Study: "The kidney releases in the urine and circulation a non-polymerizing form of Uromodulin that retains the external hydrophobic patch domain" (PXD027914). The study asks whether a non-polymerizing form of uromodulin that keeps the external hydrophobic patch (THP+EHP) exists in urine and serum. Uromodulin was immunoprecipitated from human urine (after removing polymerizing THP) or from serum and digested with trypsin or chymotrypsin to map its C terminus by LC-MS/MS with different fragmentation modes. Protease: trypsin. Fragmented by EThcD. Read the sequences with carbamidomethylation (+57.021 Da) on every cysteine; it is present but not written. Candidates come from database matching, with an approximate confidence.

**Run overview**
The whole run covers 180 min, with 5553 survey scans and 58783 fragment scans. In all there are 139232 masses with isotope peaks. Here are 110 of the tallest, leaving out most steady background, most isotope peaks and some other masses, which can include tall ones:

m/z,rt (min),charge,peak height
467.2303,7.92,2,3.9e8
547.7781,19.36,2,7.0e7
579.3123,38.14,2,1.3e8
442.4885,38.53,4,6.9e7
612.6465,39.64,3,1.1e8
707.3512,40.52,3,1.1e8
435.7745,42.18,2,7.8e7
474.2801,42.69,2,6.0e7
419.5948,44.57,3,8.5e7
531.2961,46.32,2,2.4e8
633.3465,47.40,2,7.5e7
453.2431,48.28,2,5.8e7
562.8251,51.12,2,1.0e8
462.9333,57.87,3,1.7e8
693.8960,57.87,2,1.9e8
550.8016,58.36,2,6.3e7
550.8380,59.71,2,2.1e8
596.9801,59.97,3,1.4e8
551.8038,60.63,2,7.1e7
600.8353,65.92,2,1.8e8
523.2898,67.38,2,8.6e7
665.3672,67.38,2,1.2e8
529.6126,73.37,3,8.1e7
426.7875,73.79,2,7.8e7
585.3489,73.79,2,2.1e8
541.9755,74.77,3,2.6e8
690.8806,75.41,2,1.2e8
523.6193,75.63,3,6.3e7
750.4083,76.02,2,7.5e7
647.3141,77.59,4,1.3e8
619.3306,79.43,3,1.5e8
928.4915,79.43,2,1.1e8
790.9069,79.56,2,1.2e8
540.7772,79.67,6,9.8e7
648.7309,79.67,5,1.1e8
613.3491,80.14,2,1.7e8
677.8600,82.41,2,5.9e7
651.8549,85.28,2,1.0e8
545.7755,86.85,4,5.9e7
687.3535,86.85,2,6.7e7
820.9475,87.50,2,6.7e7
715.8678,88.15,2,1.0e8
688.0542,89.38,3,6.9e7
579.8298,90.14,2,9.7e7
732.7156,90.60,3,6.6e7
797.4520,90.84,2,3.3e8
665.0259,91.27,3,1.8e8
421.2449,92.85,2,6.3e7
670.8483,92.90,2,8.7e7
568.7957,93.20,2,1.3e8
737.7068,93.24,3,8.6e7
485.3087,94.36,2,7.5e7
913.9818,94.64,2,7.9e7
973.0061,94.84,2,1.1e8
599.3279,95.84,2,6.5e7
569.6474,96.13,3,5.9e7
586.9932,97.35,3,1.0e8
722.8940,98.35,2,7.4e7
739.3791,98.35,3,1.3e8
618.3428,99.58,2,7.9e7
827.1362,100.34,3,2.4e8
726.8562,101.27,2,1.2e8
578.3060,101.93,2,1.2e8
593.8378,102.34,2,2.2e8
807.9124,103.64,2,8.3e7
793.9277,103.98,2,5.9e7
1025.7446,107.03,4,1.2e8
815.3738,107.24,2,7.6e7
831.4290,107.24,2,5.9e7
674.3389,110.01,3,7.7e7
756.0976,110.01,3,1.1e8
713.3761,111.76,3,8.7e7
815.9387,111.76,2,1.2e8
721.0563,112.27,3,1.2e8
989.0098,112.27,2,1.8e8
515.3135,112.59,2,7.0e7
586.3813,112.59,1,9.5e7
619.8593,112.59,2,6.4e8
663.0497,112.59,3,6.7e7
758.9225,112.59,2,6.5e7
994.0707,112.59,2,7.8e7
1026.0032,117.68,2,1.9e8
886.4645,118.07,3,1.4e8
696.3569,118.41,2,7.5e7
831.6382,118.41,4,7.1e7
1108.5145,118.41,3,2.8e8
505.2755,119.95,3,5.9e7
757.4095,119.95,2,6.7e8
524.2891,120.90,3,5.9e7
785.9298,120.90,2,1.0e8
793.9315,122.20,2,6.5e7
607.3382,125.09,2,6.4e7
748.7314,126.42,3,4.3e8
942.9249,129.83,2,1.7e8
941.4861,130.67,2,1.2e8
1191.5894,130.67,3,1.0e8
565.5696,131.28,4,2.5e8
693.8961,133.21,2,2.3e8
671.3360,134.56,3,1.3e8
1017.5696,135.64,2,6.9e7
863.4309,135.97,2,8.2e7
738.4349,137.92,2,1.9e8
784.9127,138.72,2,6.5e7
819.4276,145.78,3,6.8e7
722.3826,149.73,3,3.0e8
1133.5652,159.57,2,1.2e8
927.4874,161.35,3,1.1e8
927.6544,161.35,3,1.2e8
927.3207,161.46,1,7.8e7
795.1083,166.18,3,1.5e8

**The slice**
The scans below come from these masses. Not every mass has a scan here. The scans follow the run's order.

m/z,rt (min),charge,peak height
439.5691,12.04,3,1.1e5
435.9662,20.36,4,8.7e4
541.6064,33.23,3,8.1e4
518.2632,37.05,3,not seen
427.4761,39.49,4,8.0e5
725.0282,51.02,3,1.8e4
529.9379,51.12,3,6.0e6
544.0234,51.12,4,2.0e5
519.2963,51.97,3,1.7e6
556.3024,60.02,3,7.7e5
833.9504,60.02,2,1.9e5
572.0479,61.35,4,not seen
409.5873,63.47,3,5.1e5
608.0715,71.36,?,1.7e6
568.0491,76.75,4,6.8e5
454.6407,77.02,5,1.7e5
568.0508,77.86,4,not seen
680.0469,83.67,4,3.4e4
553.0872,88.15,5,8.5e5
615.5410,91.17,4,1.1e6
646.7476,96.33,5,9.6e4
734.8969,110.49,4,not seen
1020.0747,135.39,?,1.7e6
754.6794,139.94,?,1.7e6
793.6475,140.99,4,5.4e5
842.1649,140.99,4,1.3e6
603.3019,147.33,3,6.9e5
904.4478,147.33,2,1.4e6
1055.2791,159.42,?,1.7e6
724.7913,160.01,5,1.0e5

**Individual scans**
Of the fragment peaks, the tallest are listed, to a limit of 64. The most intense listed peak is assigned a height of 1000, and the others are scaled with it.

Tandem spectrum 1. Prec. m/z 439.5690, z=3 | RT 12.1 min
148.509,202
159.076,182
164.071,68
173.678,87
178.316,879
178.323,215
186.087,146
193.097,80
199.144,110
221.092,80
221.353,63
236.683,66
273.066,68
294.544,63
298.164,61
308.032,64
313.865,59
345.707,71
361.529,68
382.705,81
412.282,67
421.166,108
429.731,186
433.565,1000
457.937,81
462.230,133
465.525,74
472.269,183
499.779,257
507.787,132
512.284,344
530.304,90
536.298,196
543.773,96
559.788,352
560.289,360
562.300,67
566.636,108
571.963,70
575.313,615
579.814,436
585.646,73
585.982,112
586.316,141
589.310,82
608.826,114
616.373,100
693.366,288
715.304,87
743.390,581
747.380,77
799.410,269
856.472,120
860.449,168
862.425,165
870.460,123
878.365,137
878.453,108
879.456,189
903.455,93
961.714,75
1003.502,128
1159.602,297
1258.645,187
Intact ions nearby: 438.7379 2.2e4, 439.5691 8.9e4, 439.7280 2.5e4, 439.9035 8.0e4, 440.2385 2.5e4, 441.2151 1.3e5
Sequences that fit:
1. TGSGAALEPTTRR [99%]
Fragment annotation: y8++ = 472.269; y9++ = 507.787; y10++ = 536.298; y11++ = 579.814; z6 = 743.390; z7 = 856.472; z9++ = 499.779; b2 = 159.076; c6 = 462.230; c7 = 575.313; c11 = 1003.502; c12 = 1159.602; prec-H2O+++ = 433.565

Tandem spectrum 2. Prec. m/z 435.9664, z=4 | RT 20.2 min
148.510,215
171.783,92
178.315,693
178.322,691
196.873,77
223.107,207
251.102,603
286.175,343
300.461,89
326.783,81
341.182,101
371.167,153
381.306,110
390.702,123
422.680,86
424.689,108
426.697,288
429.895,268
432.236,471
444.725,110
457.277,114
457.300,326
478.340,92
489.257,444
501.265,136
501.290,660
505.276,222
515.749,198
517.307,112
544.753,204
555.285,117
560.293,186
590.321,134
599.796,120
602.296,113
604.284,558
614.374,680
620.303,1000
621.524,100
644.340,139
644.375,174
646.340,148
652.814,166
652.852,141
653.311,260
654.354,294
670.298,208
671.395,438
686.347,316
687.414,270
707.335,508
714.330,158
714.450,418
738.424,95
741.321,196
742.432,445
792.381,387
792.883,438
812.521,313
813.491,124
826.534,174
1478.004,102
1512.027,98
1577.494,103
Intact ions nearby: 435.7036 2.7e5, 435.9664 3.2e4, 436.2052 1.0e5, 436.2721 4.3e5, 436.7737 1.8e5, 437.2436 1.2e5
Sequences that fit:
1. HTDAIVSEHFSDARR [90%]
Fragment annotation: y7++ = 444.725; y10++ = 602.296; z4 = 501.265; z9++ = 544.753; z12++ = 686.347; b12++ = 670.298; c3 = 371.167; c5 = 555.285; c6 = 654.354; c13++ = 714.330; c14++ = 792.381; c14++ M+1 = 792.883

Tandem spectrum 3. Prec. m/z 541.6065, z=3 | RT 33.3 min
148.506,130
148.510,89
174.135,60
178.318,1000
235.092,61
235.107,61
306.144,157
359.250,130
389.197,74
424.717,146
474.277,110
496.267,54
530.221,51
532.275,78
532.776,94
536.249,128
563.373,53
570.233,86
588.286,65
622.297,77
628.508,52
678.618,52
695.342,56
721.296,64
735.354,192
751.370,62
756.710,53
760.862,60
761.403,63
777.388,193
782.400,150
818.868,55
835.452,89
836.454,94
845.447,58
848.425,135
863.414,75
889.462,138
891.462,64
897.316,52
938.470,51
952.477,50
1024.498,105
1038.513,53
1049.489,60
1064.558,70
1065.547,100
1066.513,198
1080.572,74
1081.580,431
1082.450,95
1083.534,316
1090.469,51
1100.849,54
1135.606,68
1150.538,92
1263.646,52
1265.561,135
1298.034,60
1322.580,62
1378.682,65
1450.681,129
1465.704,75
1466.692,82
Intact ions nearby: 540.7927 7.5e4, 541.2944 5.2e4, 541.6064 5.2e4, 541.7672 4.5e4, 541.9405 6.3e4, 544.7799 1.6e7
Sequences that fit:
1. RKGDTWQFVQDSR [99%]
Fragment annotation: y6 = 751.370; y12 = 1466.692; z5 = 588.286; z6 = 735.354; z7 = 863.414; z8 = 1049.489; z9 = 1150.538; z10 = 1265.561; z11 = 1322.580; z12 = 1450.681; c1 = 174.135; c3 = 359.250; c4 = 474.277; c6 = 761.403; c7 = 889.462; c9 = 1135.606; c10 = 1263.646; c11 = 1378.682; c12 = 1465.704

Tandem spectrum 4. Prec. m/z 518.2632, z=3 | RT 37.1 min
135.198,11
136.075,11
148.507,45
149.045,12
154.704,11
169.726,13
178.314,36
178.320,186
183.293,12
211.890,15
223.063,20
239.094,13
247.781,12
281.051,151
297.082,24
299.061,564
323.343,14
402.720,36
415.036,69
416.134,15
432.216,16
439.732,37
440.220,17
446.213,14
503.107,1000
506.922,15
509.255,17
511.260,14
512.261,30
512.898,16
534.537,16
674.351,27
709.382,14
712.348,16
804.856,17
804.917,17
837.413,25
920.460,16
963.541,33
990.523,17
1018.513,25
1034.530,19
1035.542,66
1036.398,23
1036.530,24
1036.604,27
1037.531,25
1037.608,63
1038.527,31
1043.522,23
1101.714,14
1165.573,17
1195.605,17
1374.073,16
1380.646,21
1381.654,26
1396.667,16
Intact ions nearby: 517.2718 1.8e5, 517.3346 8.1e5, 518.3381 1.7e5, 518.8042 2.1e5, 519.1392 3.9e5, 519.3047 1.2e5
Sequences that fit:
1. RNTGTSVYFAPDPK [90%]
Fragment annotation: y6 = 674.351; y7 = 837.413; y9++ = 512.261; y13 = 1396.667; z4 = 440.220; z5 = 511.260; z8 = 920.460; z11 = 1165.573; z13 = 1380.646; c9 = 1043.522; c13++ = 712.348; z13+H = 1381.654; Y immonium = 136.075

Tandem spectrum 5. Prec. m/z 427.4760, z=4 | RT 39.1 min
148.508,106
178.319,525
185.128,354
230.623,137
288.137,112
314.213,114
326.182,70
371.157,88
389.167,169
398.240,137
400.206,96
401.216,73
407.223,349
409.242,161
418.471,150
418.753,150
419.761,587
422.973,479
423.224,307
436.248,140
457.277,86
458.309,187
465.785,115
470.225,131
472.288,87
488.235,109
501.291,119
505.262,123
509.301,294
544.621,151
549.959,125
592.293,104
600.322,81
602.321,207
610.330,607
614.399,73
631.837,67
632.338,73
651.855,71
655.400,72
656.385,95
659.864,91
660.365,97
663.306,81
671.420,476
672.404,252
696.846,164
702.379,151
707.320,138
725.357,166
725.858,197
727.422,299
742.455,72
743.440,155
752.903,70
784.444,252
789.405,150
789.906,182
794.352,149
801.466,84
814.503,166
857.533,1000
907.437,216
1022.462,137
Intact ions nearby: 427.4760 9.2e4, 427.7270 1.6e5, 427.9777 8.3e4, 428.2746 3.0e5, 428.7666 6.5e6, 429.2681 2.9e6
Sequences that fit:
1. EGTTVSDSLDELKGKK [99%]
Fragment annotation: y7++ = 409.242; y8++ = 465.785; y9++ = 509.301; y11++ = 610.330; y11+++ = 407.223; y12++ = 659.864; z7 = 801.466; z9++ = 501.291; z11++ = 602.321; z12++ = 651.855; z13++ = 702.379; z14++ = 752.903; b4 = 389.167; b5 = 488.235; c5 = 505.262; c6 = 592.293; c7 = 707.320; c8 = 794.352; c9 = 907.437; c10 = 1022.462; c13++ = 696.846; c14++ = 725.357; c15++ = 789.405; b4-H2O = 371.157; b5-H2O = 470.225; prec-H2O++++ = 422.973; prec-NH3++++ = 423.224; y12++ M+1 = 660.365; c14++ M+1 = 725.858; c15++ M+1 = 789.906

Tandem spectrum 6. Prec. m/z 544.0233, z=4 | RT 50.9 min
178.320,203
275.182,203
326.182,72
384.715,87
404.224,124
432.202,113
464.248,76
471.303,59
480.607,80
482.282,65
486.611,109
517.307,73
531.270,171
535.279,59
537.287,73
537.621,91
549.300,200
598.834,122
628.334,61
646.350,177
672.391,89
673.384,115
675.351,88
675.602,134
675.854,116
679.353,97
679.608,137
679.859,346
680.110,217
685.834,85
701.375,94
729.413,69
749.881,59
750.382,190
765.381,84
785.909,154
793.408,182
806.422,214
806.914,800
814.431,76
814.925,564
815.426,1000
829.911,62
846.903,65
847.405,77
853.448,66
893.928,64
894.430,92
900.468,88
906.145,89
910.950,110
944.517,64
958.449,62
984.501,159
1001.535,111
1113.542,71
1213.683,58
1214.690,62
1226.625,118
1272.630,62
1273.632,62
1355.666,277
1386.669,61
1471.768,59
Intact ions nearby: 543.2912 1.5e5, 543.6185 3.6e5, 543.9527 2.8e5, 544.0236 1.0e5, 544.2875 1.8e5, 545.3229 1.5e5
Sequences that fit:
1. AHAGKLENIFENMGQEEKK [90%]
Fragment annotation: z14++ = 846.903; z15++ = 910.950; c5 = 482.282; c14++ = 765.381; c16++ = 893.928; c17++ = 958.449; z14++ M+1 = 847.405; c16++ M+1 = 894.430

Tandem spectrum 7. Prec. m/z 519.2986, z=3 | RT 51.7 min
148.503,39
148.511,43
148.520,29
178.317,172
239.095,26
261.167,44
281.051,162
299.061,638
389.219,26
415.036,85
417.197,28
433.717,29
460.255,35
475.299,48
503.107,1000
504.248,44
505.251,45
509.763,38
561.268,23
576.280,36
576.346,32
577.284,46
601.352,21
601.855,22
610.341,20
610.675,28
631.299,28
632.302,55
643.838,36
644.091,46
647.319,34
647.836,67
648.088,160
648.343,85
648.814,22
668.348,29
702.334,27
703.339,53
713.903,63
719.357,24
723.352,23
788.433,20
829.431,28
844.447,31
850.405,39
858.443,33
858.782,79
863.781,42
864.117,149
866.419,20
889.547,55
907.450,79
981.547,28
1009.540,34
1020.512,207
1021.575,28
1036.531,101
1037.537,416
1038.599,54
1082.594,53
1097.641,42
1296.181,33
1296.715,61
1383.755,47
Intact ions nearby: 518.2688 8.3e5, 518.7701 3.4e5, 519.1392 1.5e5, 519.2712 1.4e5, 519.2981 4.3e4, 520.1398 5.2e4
Sequences that fit:
1. RSTLTIVTHALTDK [90%]
Fragment annotation: z4 = 460.255; z6 = 668.348; z9 = 981.547; z10 = 1082.594; z12 = 1296.715; z13 = 1383.755; c2 = 261.167; c4 = 475.299; c5 = 576.346; c8 = 889.547; c10 = 1097.641; c13++ = 713.903

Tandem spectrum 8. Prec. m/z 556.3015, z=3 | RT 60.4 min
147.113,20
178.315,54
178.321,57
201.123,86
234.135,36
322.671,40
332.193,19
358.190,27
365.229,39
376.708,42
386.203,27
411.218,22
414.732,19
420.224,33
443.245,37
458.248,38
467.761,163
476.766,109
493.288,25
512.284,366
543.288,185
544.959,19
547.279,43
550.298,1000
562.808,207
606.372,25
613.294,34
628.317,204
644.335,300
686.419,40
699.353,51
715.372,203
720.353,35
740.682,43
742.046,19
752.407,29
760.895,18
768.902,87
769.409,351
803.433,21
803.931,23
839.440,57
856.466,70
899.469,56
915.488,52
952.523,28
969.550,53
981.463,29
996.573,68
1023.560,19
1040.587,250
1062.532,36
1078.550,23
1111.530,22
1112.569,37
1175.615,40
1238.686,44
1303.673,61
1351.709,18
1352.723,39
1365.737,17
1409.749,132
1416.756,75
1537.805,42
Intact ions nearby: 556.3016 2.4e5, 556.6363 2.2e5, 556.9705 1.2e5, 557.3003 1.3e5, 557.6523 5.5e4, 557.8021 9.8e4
Sequences that fit:
1. HPLQLYSLATPNGQK [99%]
Fragment annotation: y1 = 147.113; y3 = 332.193; y5 = 543.288; y6 = 644.335; y6++ = 322.671; y7 = 715.372; y7++ = 358.190; y8++ = 414.732; y9 = 915.488; y9++ = 458.248; y10 = 1078.550; z6 = 628.317; z7 = 699.353; z9 = 899.469; z10 = 1062.532; z11 = 1175.615; z12 = 1303.673; z13 = 1416.756; b6 = 752.407; b6++ = 376.708; b7 = 839.440; b7++ = 420.224; b8 = 952.523; b8++ = 476.766; b9 = 1023.560; b9++ = 512.284; b10++ = 562.808; b14++ = 760.895; c3 = 365.229; c4 = 493.288; c5 = 606.372; c7 = 856.466; c8 = 969.550; c9 = 1040.587; c11 = 1238.686; c12 = 1352.723; c13 = 1409.749; c14 = 1537.805; c14++ = 769.409; b7-H2O++ = 411.218; b8-H2O++ = 467.761; prec-H2O+++ = 550.298; internal-SL = 201.123

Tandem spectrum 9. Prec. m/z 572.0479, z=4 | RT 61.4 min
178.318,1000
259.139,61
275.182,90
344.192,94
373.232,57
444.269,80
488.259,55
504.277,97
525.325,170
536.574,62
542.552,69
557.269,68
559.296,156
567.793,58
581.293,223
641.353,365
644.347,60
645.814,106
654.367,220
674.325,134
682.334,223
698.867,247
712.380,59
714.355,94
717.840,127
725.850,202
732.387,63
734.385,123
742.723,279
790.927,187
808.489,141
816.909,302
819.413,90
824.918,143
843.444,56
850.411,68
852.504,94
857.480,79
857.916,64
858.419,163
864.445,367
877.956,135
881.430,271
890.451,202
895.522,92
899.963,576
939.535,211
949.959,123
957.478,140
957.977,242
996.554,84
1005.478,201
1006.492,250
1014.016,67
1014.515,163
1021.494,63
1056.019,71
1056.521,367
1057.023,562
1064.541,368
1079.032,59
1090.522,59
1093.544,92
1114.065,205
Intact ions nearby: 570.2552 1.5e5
Sequences that fit:
1. RTLHEVVSGERDALM[+15.9949]ADITR [99%]
Fragment annotation: y4 = 504.277; y9 = 1021.494; y12++ = 682.334; y13++ = 725.850; y15++ = 824.918; y17++ = 957.977; y18++ = 1014.515; z3 = 373.232; z4 = 488.259; z5 = 559.296; z7 = 819.413; z8 = 890.451; z9 = 1005.478; z10++ = 581.293; z11++ = 645.814; z12++ = 674.325; z13++ = 717.840; z15++ = 816.909; z16++ = 881.430; z17++ = 949.959; z18++ = 1006.492; z19++ = 1057.023; c2 = 275.182; c4 = 525.325; c5 = 654.367; c7 = 852.504; c8 = 939.535; c9 = 996.554; c11++ = 641.353; c12++ = 698.867; c13++ = 734.385; c14++ = 790.927; c15++ = 864.445; c16++ = 899.963; c17++ = 957.478; c18++ = 1014.016; c19++ = 1064.541; y2-NH3 = 259.139; y19-NH3++ = 1056.521; prec-NH3++++ = 567.793

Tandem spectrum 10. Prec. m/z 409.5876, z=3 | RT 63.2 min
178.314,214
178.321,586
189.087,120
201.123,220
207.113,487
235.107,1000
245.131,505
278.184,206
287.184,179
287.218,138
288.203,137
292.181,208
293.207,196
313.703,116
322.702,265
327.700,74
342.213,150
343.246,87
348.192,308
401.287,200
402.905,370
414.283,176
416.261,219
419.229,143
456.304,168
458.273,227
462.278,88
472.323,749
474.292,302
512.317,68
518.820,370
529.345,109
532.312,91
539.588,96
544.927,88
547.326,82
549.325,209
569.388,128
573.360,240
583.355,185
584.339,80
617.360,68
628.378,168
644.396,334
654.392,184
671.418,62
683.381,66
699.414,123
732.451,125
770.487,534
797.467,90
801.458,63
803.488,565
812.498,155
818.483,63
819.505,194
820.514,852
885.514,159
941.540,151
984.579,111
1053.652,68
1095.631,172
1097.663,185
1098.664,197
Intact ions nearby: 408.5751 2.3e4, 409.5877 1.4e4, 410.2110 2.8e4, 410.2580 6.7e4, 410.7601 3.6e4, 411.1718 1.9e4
Sequences that fit:
1. LRELAAVDVLK [99%]
Fragment annotation: y4 = 474.292; y5 = 573.360; y5++ = 287.184; y6 = 644.396; y6++ = 322.702; z3 = 343.246; z4 = 458.273; z6 = 628.378; z7 = 699.414; z8 = 812.498; z9 = 941.540; z10++ = 549.325; b4 = 512.317; b5 = 583.355; b5++ = 292.181; b6 = 654.392; b6++ = 327.700; c2 = 287.218; c3 = 416.261; c4 = 529.345; c6 = 671.418; c7 = 770.487; c8 = 885.514; c9 = 984.579; c10 = 1097.663; b10-NH3++ = 532.312; c10 M+1 = 1098.664

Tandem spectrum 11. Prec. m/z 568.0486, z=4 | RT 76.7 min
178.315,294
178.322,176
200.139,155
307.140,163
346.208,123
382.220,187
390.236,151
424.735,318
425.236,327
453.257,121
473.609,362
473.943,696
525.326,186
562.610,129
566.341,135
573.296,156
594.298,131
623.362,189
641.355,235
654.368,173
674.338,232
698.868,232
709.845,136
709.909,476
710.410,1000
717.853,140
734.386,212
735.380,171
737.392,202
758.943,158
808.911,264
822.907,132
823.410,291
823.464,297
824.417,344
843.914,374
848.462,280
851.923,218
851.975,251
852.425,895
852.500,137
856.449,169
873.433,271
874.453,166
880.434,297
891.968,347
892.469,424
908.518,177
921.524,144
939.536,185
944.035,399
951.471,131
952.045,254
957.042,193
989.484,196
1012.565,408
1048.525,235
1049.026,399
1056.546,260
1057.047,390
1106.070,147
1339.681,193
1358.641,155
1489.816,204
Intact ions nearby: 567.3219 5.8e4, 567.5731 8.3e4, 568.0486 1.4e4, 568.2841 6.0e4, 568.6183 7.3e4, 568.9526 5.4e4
Relative to scan 9, the neutral mass is about 16.00 Da lighter. Recurring here: scan 9's c4, c5, c7, c8, c11++, c12++ and c13++. Moved by the same mass, divided by the ion's charge: scan 9's c15++ to 856.449, c16++ to 891.968, c19++ to 1056.546, y12++ to 674.338, y13++ to 717.853.
Sequences that fit:
1. RTLHEVVSGERDALMADITR [99%]
Fragment annotation: y12++ = 674.338; y13++ = 717.853; y19++ = 1057.047; z8 = 874.453; z9 = 989.484; z10++ = 573.296; z13++ = 709.845; z15++ = 808.911; z16++ = 873.433; z19++ = 1049.026; c4 = 525.326; c5 = 654.368; c7 = 852.500; c8 = 939.536; c11++ = 641.355; c12++ = 698.868; c13++ = 734.386; c15++ = 856.449; c16++ = 891.968; c19++ = 1056.546; y19-NH3++ = 1048.525; c16++ M+1 = 892.469

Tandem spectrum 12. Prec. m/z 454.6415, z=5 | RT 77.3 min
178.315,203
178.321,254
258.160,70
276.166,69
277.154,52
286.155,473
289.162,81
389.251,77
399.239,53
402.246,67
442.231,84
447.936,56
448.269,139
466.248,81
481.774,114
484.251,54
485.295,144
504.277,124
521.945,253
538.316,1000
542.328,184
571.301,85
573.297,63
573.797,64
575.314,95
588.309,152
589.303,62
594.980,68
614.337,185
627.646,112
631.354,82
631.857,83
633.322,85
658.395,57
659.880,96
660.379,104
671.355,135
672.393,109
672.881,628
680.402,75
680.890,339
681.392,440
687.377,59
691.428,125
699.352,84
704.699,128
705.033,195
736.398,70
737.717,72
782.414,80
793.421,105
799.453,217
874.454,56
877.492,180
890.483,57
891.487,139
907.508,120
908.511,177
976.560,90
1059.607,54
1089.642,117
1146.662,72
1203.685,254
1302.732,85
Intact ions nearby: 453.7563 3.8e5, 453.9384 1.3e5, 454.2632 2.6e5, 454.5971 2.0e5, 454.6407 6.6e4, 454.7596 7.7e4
Compared with scan 9, the neutral mass is about 15.99 Da lighter. Recurring here: that scan's y4. Shifted by that mass, divided by the ion's charge: that scan's z8 to 874.454, z10++ to 573.297.
Sequences that fit:
1. RTLHEVVSGERDALMADITR [99%]
Fragment annotation: y2 = 276.166; y3 = 389.251; y4 = 504.277; y5 = 575.314; y8 = 890.483; y19+++ = 705.033; z8 = 874.454; z10++ = 573.297; b13+++ = 484.251; b14++ = 782.414; b14+++ = 521.945; b16+++ = 589.303; b17+++ = 627.646; c12+++ = 466.248; c15+++ = 571.301; c16+++ = 594.980; c17+++ = 633.322; c19+++ = 704.699; z10++ M+1 = 573.797
Probably co-isolated: VWIFKGEVIGGR, charge 3, m/z 454.26; its peaks: b2 = 286.155; y3 = 289.162; b3 = 399.239; y4 = 402.246; y7 = 687.377

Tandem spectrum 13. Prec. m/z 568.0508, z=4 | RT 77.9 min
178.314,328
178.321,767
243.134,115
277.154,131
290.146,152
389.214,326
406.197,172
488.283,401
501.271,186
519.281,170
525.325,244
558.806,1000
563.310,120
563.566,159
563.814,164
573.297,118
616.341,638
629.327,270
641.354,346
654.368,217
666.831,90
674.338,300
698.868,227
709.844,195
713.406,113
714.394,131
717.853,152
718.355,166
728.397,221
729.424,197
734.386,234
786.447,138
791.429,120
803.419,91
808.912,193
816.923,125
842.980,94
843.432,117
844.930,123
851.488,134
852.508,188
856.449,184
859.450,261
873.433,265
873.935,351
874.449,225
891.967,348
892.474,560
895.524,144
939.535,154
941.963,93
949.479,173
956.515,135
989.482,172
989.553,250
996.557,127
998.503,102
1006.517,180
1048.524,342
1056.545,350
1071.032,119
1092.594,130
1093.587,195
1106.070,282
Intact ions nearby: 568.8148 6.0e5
The same precursor as scan 11. Recurring here: scan 11's y12++, y13++, z8, z9, z10++, z13++, z15++ and z16++.
Sequences that fit:
1. RTLHEVVSGERDALMADITR [99%]
Fragment annotation: y12++ = 674.338; y13++ = 717.853; y15++ = 816.923; y18++ = 1006.517; z7 = 803.419; z8 = 874.449; z9 = 989.482; z10++ = 573.297; z13++ = 709.844; z15++ = 808.912; z16++ = 873.433; z17++ = 941.963; z18++ = 998.503; c4 = 525.325; c5 = 654.368; c7 = 852.508; c8 = 939.535; c9 = 996.557; c11++ = 641.354; c12++ = 698.868; c13++ = 734.386; c15++ = 856.449; c16++ = 891.967; c17++ = 949.479; c19++ = 1056.545; y19-NH3++ = 1048.524; y13++ M+1 = 718.355; z16++ M+1 = 873.935; c16++ M+1 = 892.474

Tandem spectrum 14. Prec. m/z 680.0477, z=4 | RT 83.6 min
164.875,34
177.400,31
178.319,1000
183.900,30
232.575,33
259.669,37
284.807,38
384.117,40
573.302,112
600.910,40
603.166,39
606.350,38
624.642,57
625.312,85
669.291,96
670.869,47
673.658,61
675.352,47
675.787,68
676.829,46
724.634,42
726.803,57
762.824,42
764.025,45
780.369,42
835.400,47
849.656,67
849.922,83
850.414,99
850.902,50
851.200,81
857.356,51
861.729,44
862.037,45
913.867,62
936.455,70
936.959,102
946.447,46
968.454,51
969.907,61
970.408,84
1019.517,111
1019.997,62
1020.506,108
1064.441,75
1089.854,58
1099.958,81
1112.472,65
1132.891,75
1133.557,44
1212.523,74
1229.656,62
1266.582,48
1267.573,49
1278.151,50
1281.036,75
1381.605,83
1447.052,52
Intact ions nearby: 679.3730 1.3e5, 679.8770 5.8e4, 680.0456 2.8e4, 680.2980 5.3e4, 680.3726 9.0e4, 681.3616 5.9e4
Sequences that fit:
1. FMAQVADKDAGDDEAMHYDADFVR [90%]
Fragment annotation: y16++ = 913.867; z11++ = 669.291; z12++ = 726.803; z17++ = 969.907; z20++ = 1112.472; c7 = 780.369; c12 = 1266.582; c13 = 1381.605; c19++ = 1064.441; c20++ = 1099.958; prec-NH3++++ = 675.787; z17++ M+1 = 970.408

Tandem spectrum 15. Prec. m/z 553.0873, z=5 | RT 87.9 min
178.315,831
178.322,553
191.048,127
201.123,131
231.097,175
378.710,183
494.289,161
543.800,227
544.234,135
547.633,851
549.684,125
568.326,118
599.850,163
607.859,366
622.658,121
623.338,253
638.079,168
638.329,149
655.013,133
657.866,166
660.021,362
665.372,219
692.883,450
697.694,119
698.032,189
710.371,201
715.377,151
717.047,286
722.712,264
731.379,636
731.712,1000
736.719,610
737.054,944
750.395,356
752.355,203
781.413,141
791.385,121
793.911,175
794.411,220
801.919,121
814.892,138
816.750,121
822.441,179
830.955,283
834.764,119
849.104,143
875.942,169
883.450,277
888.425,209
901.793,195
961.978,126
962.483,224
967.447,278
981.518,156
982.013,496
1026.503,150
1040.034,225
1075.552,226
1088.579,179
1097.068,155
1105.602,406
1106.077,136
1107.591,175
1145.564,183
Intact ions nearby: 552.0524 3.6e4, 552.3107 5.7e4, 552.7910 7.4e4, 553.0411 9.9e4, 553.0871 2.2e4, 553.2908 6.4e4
Sequences that fit: none found

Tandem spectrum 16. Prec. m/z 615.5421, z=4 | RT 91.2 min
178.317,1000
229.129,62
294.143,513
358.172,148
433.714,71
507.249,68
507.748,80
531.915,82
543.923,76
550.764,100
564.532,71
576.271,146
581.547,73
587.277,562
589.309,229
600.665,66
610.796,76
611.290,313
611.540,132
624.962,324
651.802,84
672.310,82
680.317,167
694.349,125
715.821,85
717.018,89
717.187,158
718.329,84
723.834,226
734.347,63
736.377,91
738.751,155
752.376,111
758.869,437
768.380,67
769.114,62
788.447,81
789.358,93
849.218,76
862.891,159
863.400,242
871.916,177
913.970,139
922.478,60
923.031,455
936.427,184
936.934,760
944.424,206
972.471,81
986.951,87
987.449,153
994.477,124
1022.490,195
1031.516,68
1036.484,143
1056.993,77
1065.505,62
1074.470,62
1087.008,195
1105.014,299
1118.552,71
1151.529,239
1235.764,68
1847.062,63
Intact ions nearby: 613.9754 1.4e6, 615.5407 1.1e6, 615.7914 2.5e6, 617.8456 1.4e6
Sequences that fit:
1. YAHVTFFFSGGREEPFPGEER [99%]
Fragment annotation: y5 = 587.277; y5++ = 294.143; y6 = 734.347; y11++ = 651.802; y12++ = 680.317; y13++ = 723.834; y14+++ = 531.915; z6 = 718.329; z8 = 944.424; z12++ = 672.310; z13++ = 715.821; z14++ = 789.358; z15++ = 862.891; z16++ = 936.427; z17++ = 986.951; z18++ = 1036.484; z19++ = 1105.014; b7++ = 433.714; b8++ = 507.249; b9++ = 550.764; b15++ = 863.400; b16++ = 936.934; b16+++ = 624.962; c5 = 589.309; c6 = 736.377; c12++ = 694.349; c13++ = 758.869; c15++ = 871.916; c18++ = 1022.490; c19++ = 1087.008; c20++ = 1151.529; z9+H = 1074.470; prec-NH3++++ = 611.290; b8++ M+1 = 507.748; prec-NH3++++ M+1 = 611.540; z17++ M+1 = 987.449

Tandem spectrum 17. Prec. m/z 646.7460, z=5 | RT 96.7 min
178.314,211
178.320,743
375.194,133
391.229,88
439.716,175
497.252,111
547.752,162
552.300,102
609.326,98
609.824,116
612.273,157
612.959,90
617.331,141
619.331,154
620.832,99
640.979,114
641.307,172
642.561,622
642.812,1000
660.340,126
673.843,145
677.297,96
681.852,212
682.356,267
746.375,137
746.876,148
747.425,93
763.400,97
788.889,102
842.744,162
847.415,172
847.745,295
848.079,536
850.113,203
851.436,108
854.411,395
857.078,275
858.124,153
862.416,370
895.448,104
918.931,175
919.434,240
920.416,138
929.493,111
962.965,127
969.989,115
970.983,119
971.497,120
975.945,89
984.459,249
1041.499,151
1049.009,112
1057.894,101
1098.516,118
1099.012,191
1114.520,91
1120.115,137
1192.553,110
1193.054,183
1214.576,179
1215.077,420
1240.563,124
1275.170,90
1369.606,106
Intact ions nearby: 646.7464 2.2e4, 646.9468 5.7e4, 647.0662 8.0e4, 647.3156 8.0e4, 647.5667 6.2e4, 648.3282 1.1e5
Sequences that fit: no peptide assigned

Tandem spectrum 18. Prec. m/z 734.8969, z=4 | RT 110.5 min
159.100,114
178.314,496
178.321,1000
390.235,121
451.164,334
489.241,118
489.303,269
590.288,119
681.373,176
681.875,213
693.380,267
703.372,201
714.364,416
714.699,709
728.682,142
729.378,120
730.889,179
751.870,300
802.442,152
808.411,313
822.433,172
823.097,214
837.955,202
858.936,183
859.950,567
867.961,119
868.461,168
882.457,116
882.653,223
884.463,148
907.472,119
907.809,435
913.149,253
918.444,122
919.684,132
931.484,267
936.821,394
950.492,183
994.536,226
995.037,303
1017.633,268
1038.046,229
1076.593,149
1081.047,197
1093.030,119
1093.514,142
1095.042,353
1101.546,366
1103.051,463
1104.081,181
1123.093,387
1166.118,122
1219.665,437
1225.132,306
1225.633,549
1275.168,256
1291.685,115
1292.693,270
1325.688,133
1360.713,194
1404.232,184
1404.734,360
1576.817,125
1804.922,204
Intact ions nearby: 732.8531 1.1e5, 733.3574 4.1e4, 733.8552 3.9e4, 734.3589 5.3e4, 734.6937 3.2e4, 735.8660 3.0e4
Sequences that fit:
1. ISATVYPGGSGIVDIEREVNLGQPIHSK [90%]
Fragment annotation: y15++ = 867.961; y23+++ = 822.433; z6 = 693.380; z10 = 1076.593; z12++ = 681.373; z14++ = 802.442; z15++ = 859.950; z18++ = 994.536; z23++ = 1225.132; c4 = 390.235; c5 = 489.303; c10 = 950.492; c13 = 1219.665; c16 = 1576.817; c18++ = 931.484; c20++ = 1038.046; c22++ = 1123.093; c26++ = 1360.713; c27++ = 1404.232; b25-NH3++ = 1275.168; z12++ M+1 = 681.875; y15++ M+1 = 868.461; z18++ M+1 = 995.037; z23++ M+1 = 1225.633; c27++ M+1 = 1404.734

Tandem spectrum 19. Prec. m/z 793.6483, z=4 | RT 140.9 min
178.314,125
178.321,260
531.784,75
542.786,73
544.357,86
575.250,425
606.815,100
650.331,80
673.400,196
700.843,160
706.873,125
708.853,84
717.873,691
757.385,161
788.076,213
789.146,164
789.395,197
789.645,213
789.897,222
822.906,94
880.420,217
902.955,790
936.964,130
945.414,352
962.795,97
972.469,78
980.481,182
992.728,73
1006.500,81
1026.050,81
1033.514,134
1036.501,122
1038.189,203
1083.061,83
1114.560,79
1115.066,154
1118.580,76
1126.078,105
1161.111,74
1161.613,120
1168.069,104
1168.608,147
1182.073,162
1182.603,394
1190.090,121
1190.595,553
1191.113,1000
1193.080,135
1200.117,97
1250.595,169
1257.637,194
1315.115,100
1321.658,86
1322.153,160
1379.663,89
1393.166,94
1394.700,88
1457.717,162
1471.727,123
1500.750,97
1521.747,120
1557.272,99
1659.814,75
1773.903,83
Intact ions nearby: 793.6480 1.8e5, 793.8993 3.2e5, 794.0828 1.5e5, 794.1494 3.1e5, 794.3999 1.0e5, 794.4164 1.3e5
Sequences that fit:
1. GVITREDLAEQSIDDLLDIDGIDEDRAGK [99%]
Fragment annotation: y13++ = 708.853; y15++ = 822.906; y16++ = 880.420; y17++ = 936.964; y18++ = 980.481; z13++ = 700.843; z14++ = 757.385; z18++ = 972.469; z19++ = 1036.501; z22++ = 1193.080; z23++ = 1250.595; z24++ = 1315.115; z25++ = 1393.166; z26+++ = 962.795; z28+++ = 1033.514; b10++ = 542.786; b11++ = 606.815; b12++ = 650.331; b13++ = 706.873; c5 = 544.357; c6 = 673.400; c15 = 1659.814; c20++ = 1115.066; c22++ = 1200.117; c23++ = 1257.637; c24++ = 1322.153; c25++ = 1379.663; c26++ = 1457.717; c28++ = 1521.747; b22-H2O++ = 1182.603; prec-H2O++++ = 789.146; prec-NH3++++ = 789.395; prec-NH3++++ M+1 = 789.645; prec-NH3++++ M+2 = 789.897

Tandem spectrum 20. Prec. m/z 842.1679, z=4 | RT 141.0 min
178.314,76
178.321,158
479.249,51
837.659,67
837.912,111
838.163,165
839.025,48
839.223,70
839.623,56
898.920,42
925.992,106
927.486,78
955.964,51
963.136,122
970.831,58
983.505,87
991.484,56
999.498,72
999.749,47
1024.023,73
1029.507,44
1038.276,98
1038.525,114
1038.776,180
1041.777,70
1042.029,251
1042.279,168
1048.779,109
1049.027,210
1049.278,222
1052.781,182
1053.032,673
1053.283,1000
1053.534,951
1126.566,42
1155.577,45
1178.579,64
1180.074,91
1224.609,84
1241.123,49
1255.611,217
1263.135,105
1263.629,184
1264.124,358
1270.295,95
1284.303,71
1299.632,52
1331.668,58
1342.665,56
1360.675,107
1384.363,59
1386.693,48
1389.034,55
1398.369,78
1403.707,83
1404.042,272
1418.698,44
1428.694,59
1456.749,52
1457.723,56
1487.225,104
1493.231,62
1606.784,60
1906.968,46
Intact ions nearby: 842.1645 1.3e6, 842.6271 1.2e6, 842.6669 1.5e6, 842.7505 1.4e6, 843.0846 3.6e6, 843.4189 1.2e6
Sequences that fit:
1. TYTLPALPYAYDALEPHIDAQTMEIHYTK [60%]
2. other [40%]
Fragment annotation: y25+++ = 963.136; z15++ = 898.920; b4 = 479.249; c12 = 1386.693; c13 = 1457.723; c18++ = 1024.023; c26+++ = 991.484; prec-H2O++++ = 837.659; prec-NH3++++ = 837.912; prec-NH3++++ M+1 = 838.163

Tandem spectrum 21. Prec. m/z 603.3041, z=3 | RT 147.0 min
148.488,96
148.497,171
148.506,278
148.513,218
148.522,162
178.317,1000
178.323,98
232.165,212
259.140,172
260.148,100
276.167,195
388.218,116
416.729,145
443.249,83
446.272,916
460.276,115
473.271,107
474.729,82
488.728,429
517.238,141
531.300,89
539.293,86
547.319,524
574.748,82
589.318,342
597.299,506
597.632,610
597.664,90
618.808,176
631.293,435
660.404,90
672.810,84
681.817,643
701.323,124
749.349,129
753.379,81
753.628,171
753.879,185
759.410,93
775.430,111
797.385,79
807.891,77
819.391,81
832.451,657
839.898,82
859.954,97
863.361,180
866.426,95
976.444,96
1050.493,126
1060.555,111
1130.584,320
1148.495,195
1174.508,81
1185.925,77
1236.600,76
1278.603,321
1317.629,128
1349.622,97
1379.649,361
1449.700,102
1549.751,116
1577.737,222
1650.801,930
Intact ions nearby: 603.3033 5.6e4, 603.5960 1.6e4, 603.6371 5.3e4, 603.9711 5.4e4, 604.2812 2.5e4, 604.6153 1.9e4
Sequences that fit:
1. ITEVECMIGDLTGITR [99%]
Fragment annotation: y2 = 276.167; y4 = 446.272; y5 = 547.319; y6 = 660.404; y7 = 775.430; y7++ = 388.218; y8 = 832.451; y8++ = 416.729; y9++ = 473.271; y11 = 1236.600; y11++ = 618.808; y14++ = 797.385; z2 = 260.148; z5 = 531.300; z7 = 759.410; z10 = 1060.555; z12 = 1349.622; z14 = 1577.737; z15++ = 839.898; b4 = 443.249; b7 = 863.361; b8 = 976.444; b10 = 1148.495; c2 = 232.165; c4 = 460.276; c5 = 589.318; c6 = 749.349; c9 = 1050.493; c11 = 1278.603; c12 = 1379.649; c14 = 1549.751; c15 = 1650.801; y2-NH3 = 259.140; z13+H = 1449.700; prec-H2O+++ = 597.299; prec-NH3+++ = 597.632

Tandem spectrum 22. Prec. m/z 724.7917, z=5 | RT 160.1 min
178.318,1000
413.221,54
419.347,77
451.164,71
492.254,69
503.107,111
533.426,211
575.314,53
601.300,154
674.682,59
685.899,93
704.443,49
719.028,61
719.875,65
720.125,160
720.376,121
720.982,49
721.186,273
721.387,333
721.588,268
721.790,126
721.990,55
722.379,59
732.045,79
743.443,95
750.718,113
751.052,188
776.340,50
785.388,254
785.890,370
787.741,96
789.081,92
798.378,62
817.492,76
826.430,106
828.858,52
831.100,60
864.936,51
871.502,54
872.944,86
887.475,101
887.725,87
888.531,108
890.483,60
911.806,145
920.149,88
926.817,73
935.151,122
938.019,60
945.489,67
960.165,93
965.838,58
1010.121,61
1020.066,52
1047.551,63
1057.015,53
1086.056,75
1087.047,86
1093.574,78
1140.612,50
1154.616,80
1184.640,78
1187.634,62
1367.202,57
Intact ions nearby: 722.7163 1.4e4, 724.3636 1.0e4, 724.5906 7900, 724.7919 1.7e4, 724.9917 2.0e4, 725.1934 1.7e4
Sequences that fit: none found

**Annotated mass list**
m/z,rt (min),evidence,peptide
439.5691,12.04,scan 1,TGSGAALEPTTRR
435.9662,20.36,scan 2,HTDAIVSEHFSDARR
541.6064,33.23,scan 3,RKGDTWQFVQDSR
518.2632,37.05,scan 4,RNTGTSVYFAPDPK
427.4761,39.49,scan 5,EGTTVSDSLDELKGKK
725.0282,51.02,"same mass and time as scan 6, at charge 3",AHAGKLENIFENMGQEEKK
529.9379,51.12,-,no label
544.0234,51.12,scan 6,AHAGKLENIFENMGQEEKK
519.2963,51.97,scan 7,RSTLTIVTHALTDK
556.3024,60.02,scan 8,HPLQLYSLATPNGQK
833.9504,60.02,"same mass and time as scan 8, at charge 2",HPLQLYSLATPNGQK
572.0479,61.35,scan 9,RTLHEVVSGERDALM[+15.9949]ADITR
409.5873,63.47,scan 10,LRELAAVDVLK
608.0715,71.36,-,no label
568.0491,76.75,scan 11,RTLHEVVSGERDALMADITR
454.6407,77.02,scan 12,RTLHEVVSGERDALMADITR
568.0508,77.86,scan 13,RTLHEVVSGERDALMADITR
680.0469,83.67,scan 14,FMAQVADKDAGDDEAMHYDADFVR
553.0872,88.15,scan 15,no label
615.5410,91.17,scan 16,YAHVTFFFSGGREEPFPGEER
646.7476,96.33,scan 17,no label
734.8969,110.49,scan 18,ISATVYPGGSGIVDIEREVNLGQPIHSK
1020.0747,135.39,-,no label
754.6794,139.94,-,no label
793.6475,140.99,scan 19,GVITREDLAEQSIDDLLDIDGIDEDRAGK
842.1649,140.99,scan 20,TYTLPALPYAYDALEPHIDAQTMEIHYTK (uncertain)
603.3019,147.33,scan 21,ITEVECMIGDLTGITR
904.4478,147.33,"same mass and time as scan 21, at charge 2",ITEVECMIGDLTGITR
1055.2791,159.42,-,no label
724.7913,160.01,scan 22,no label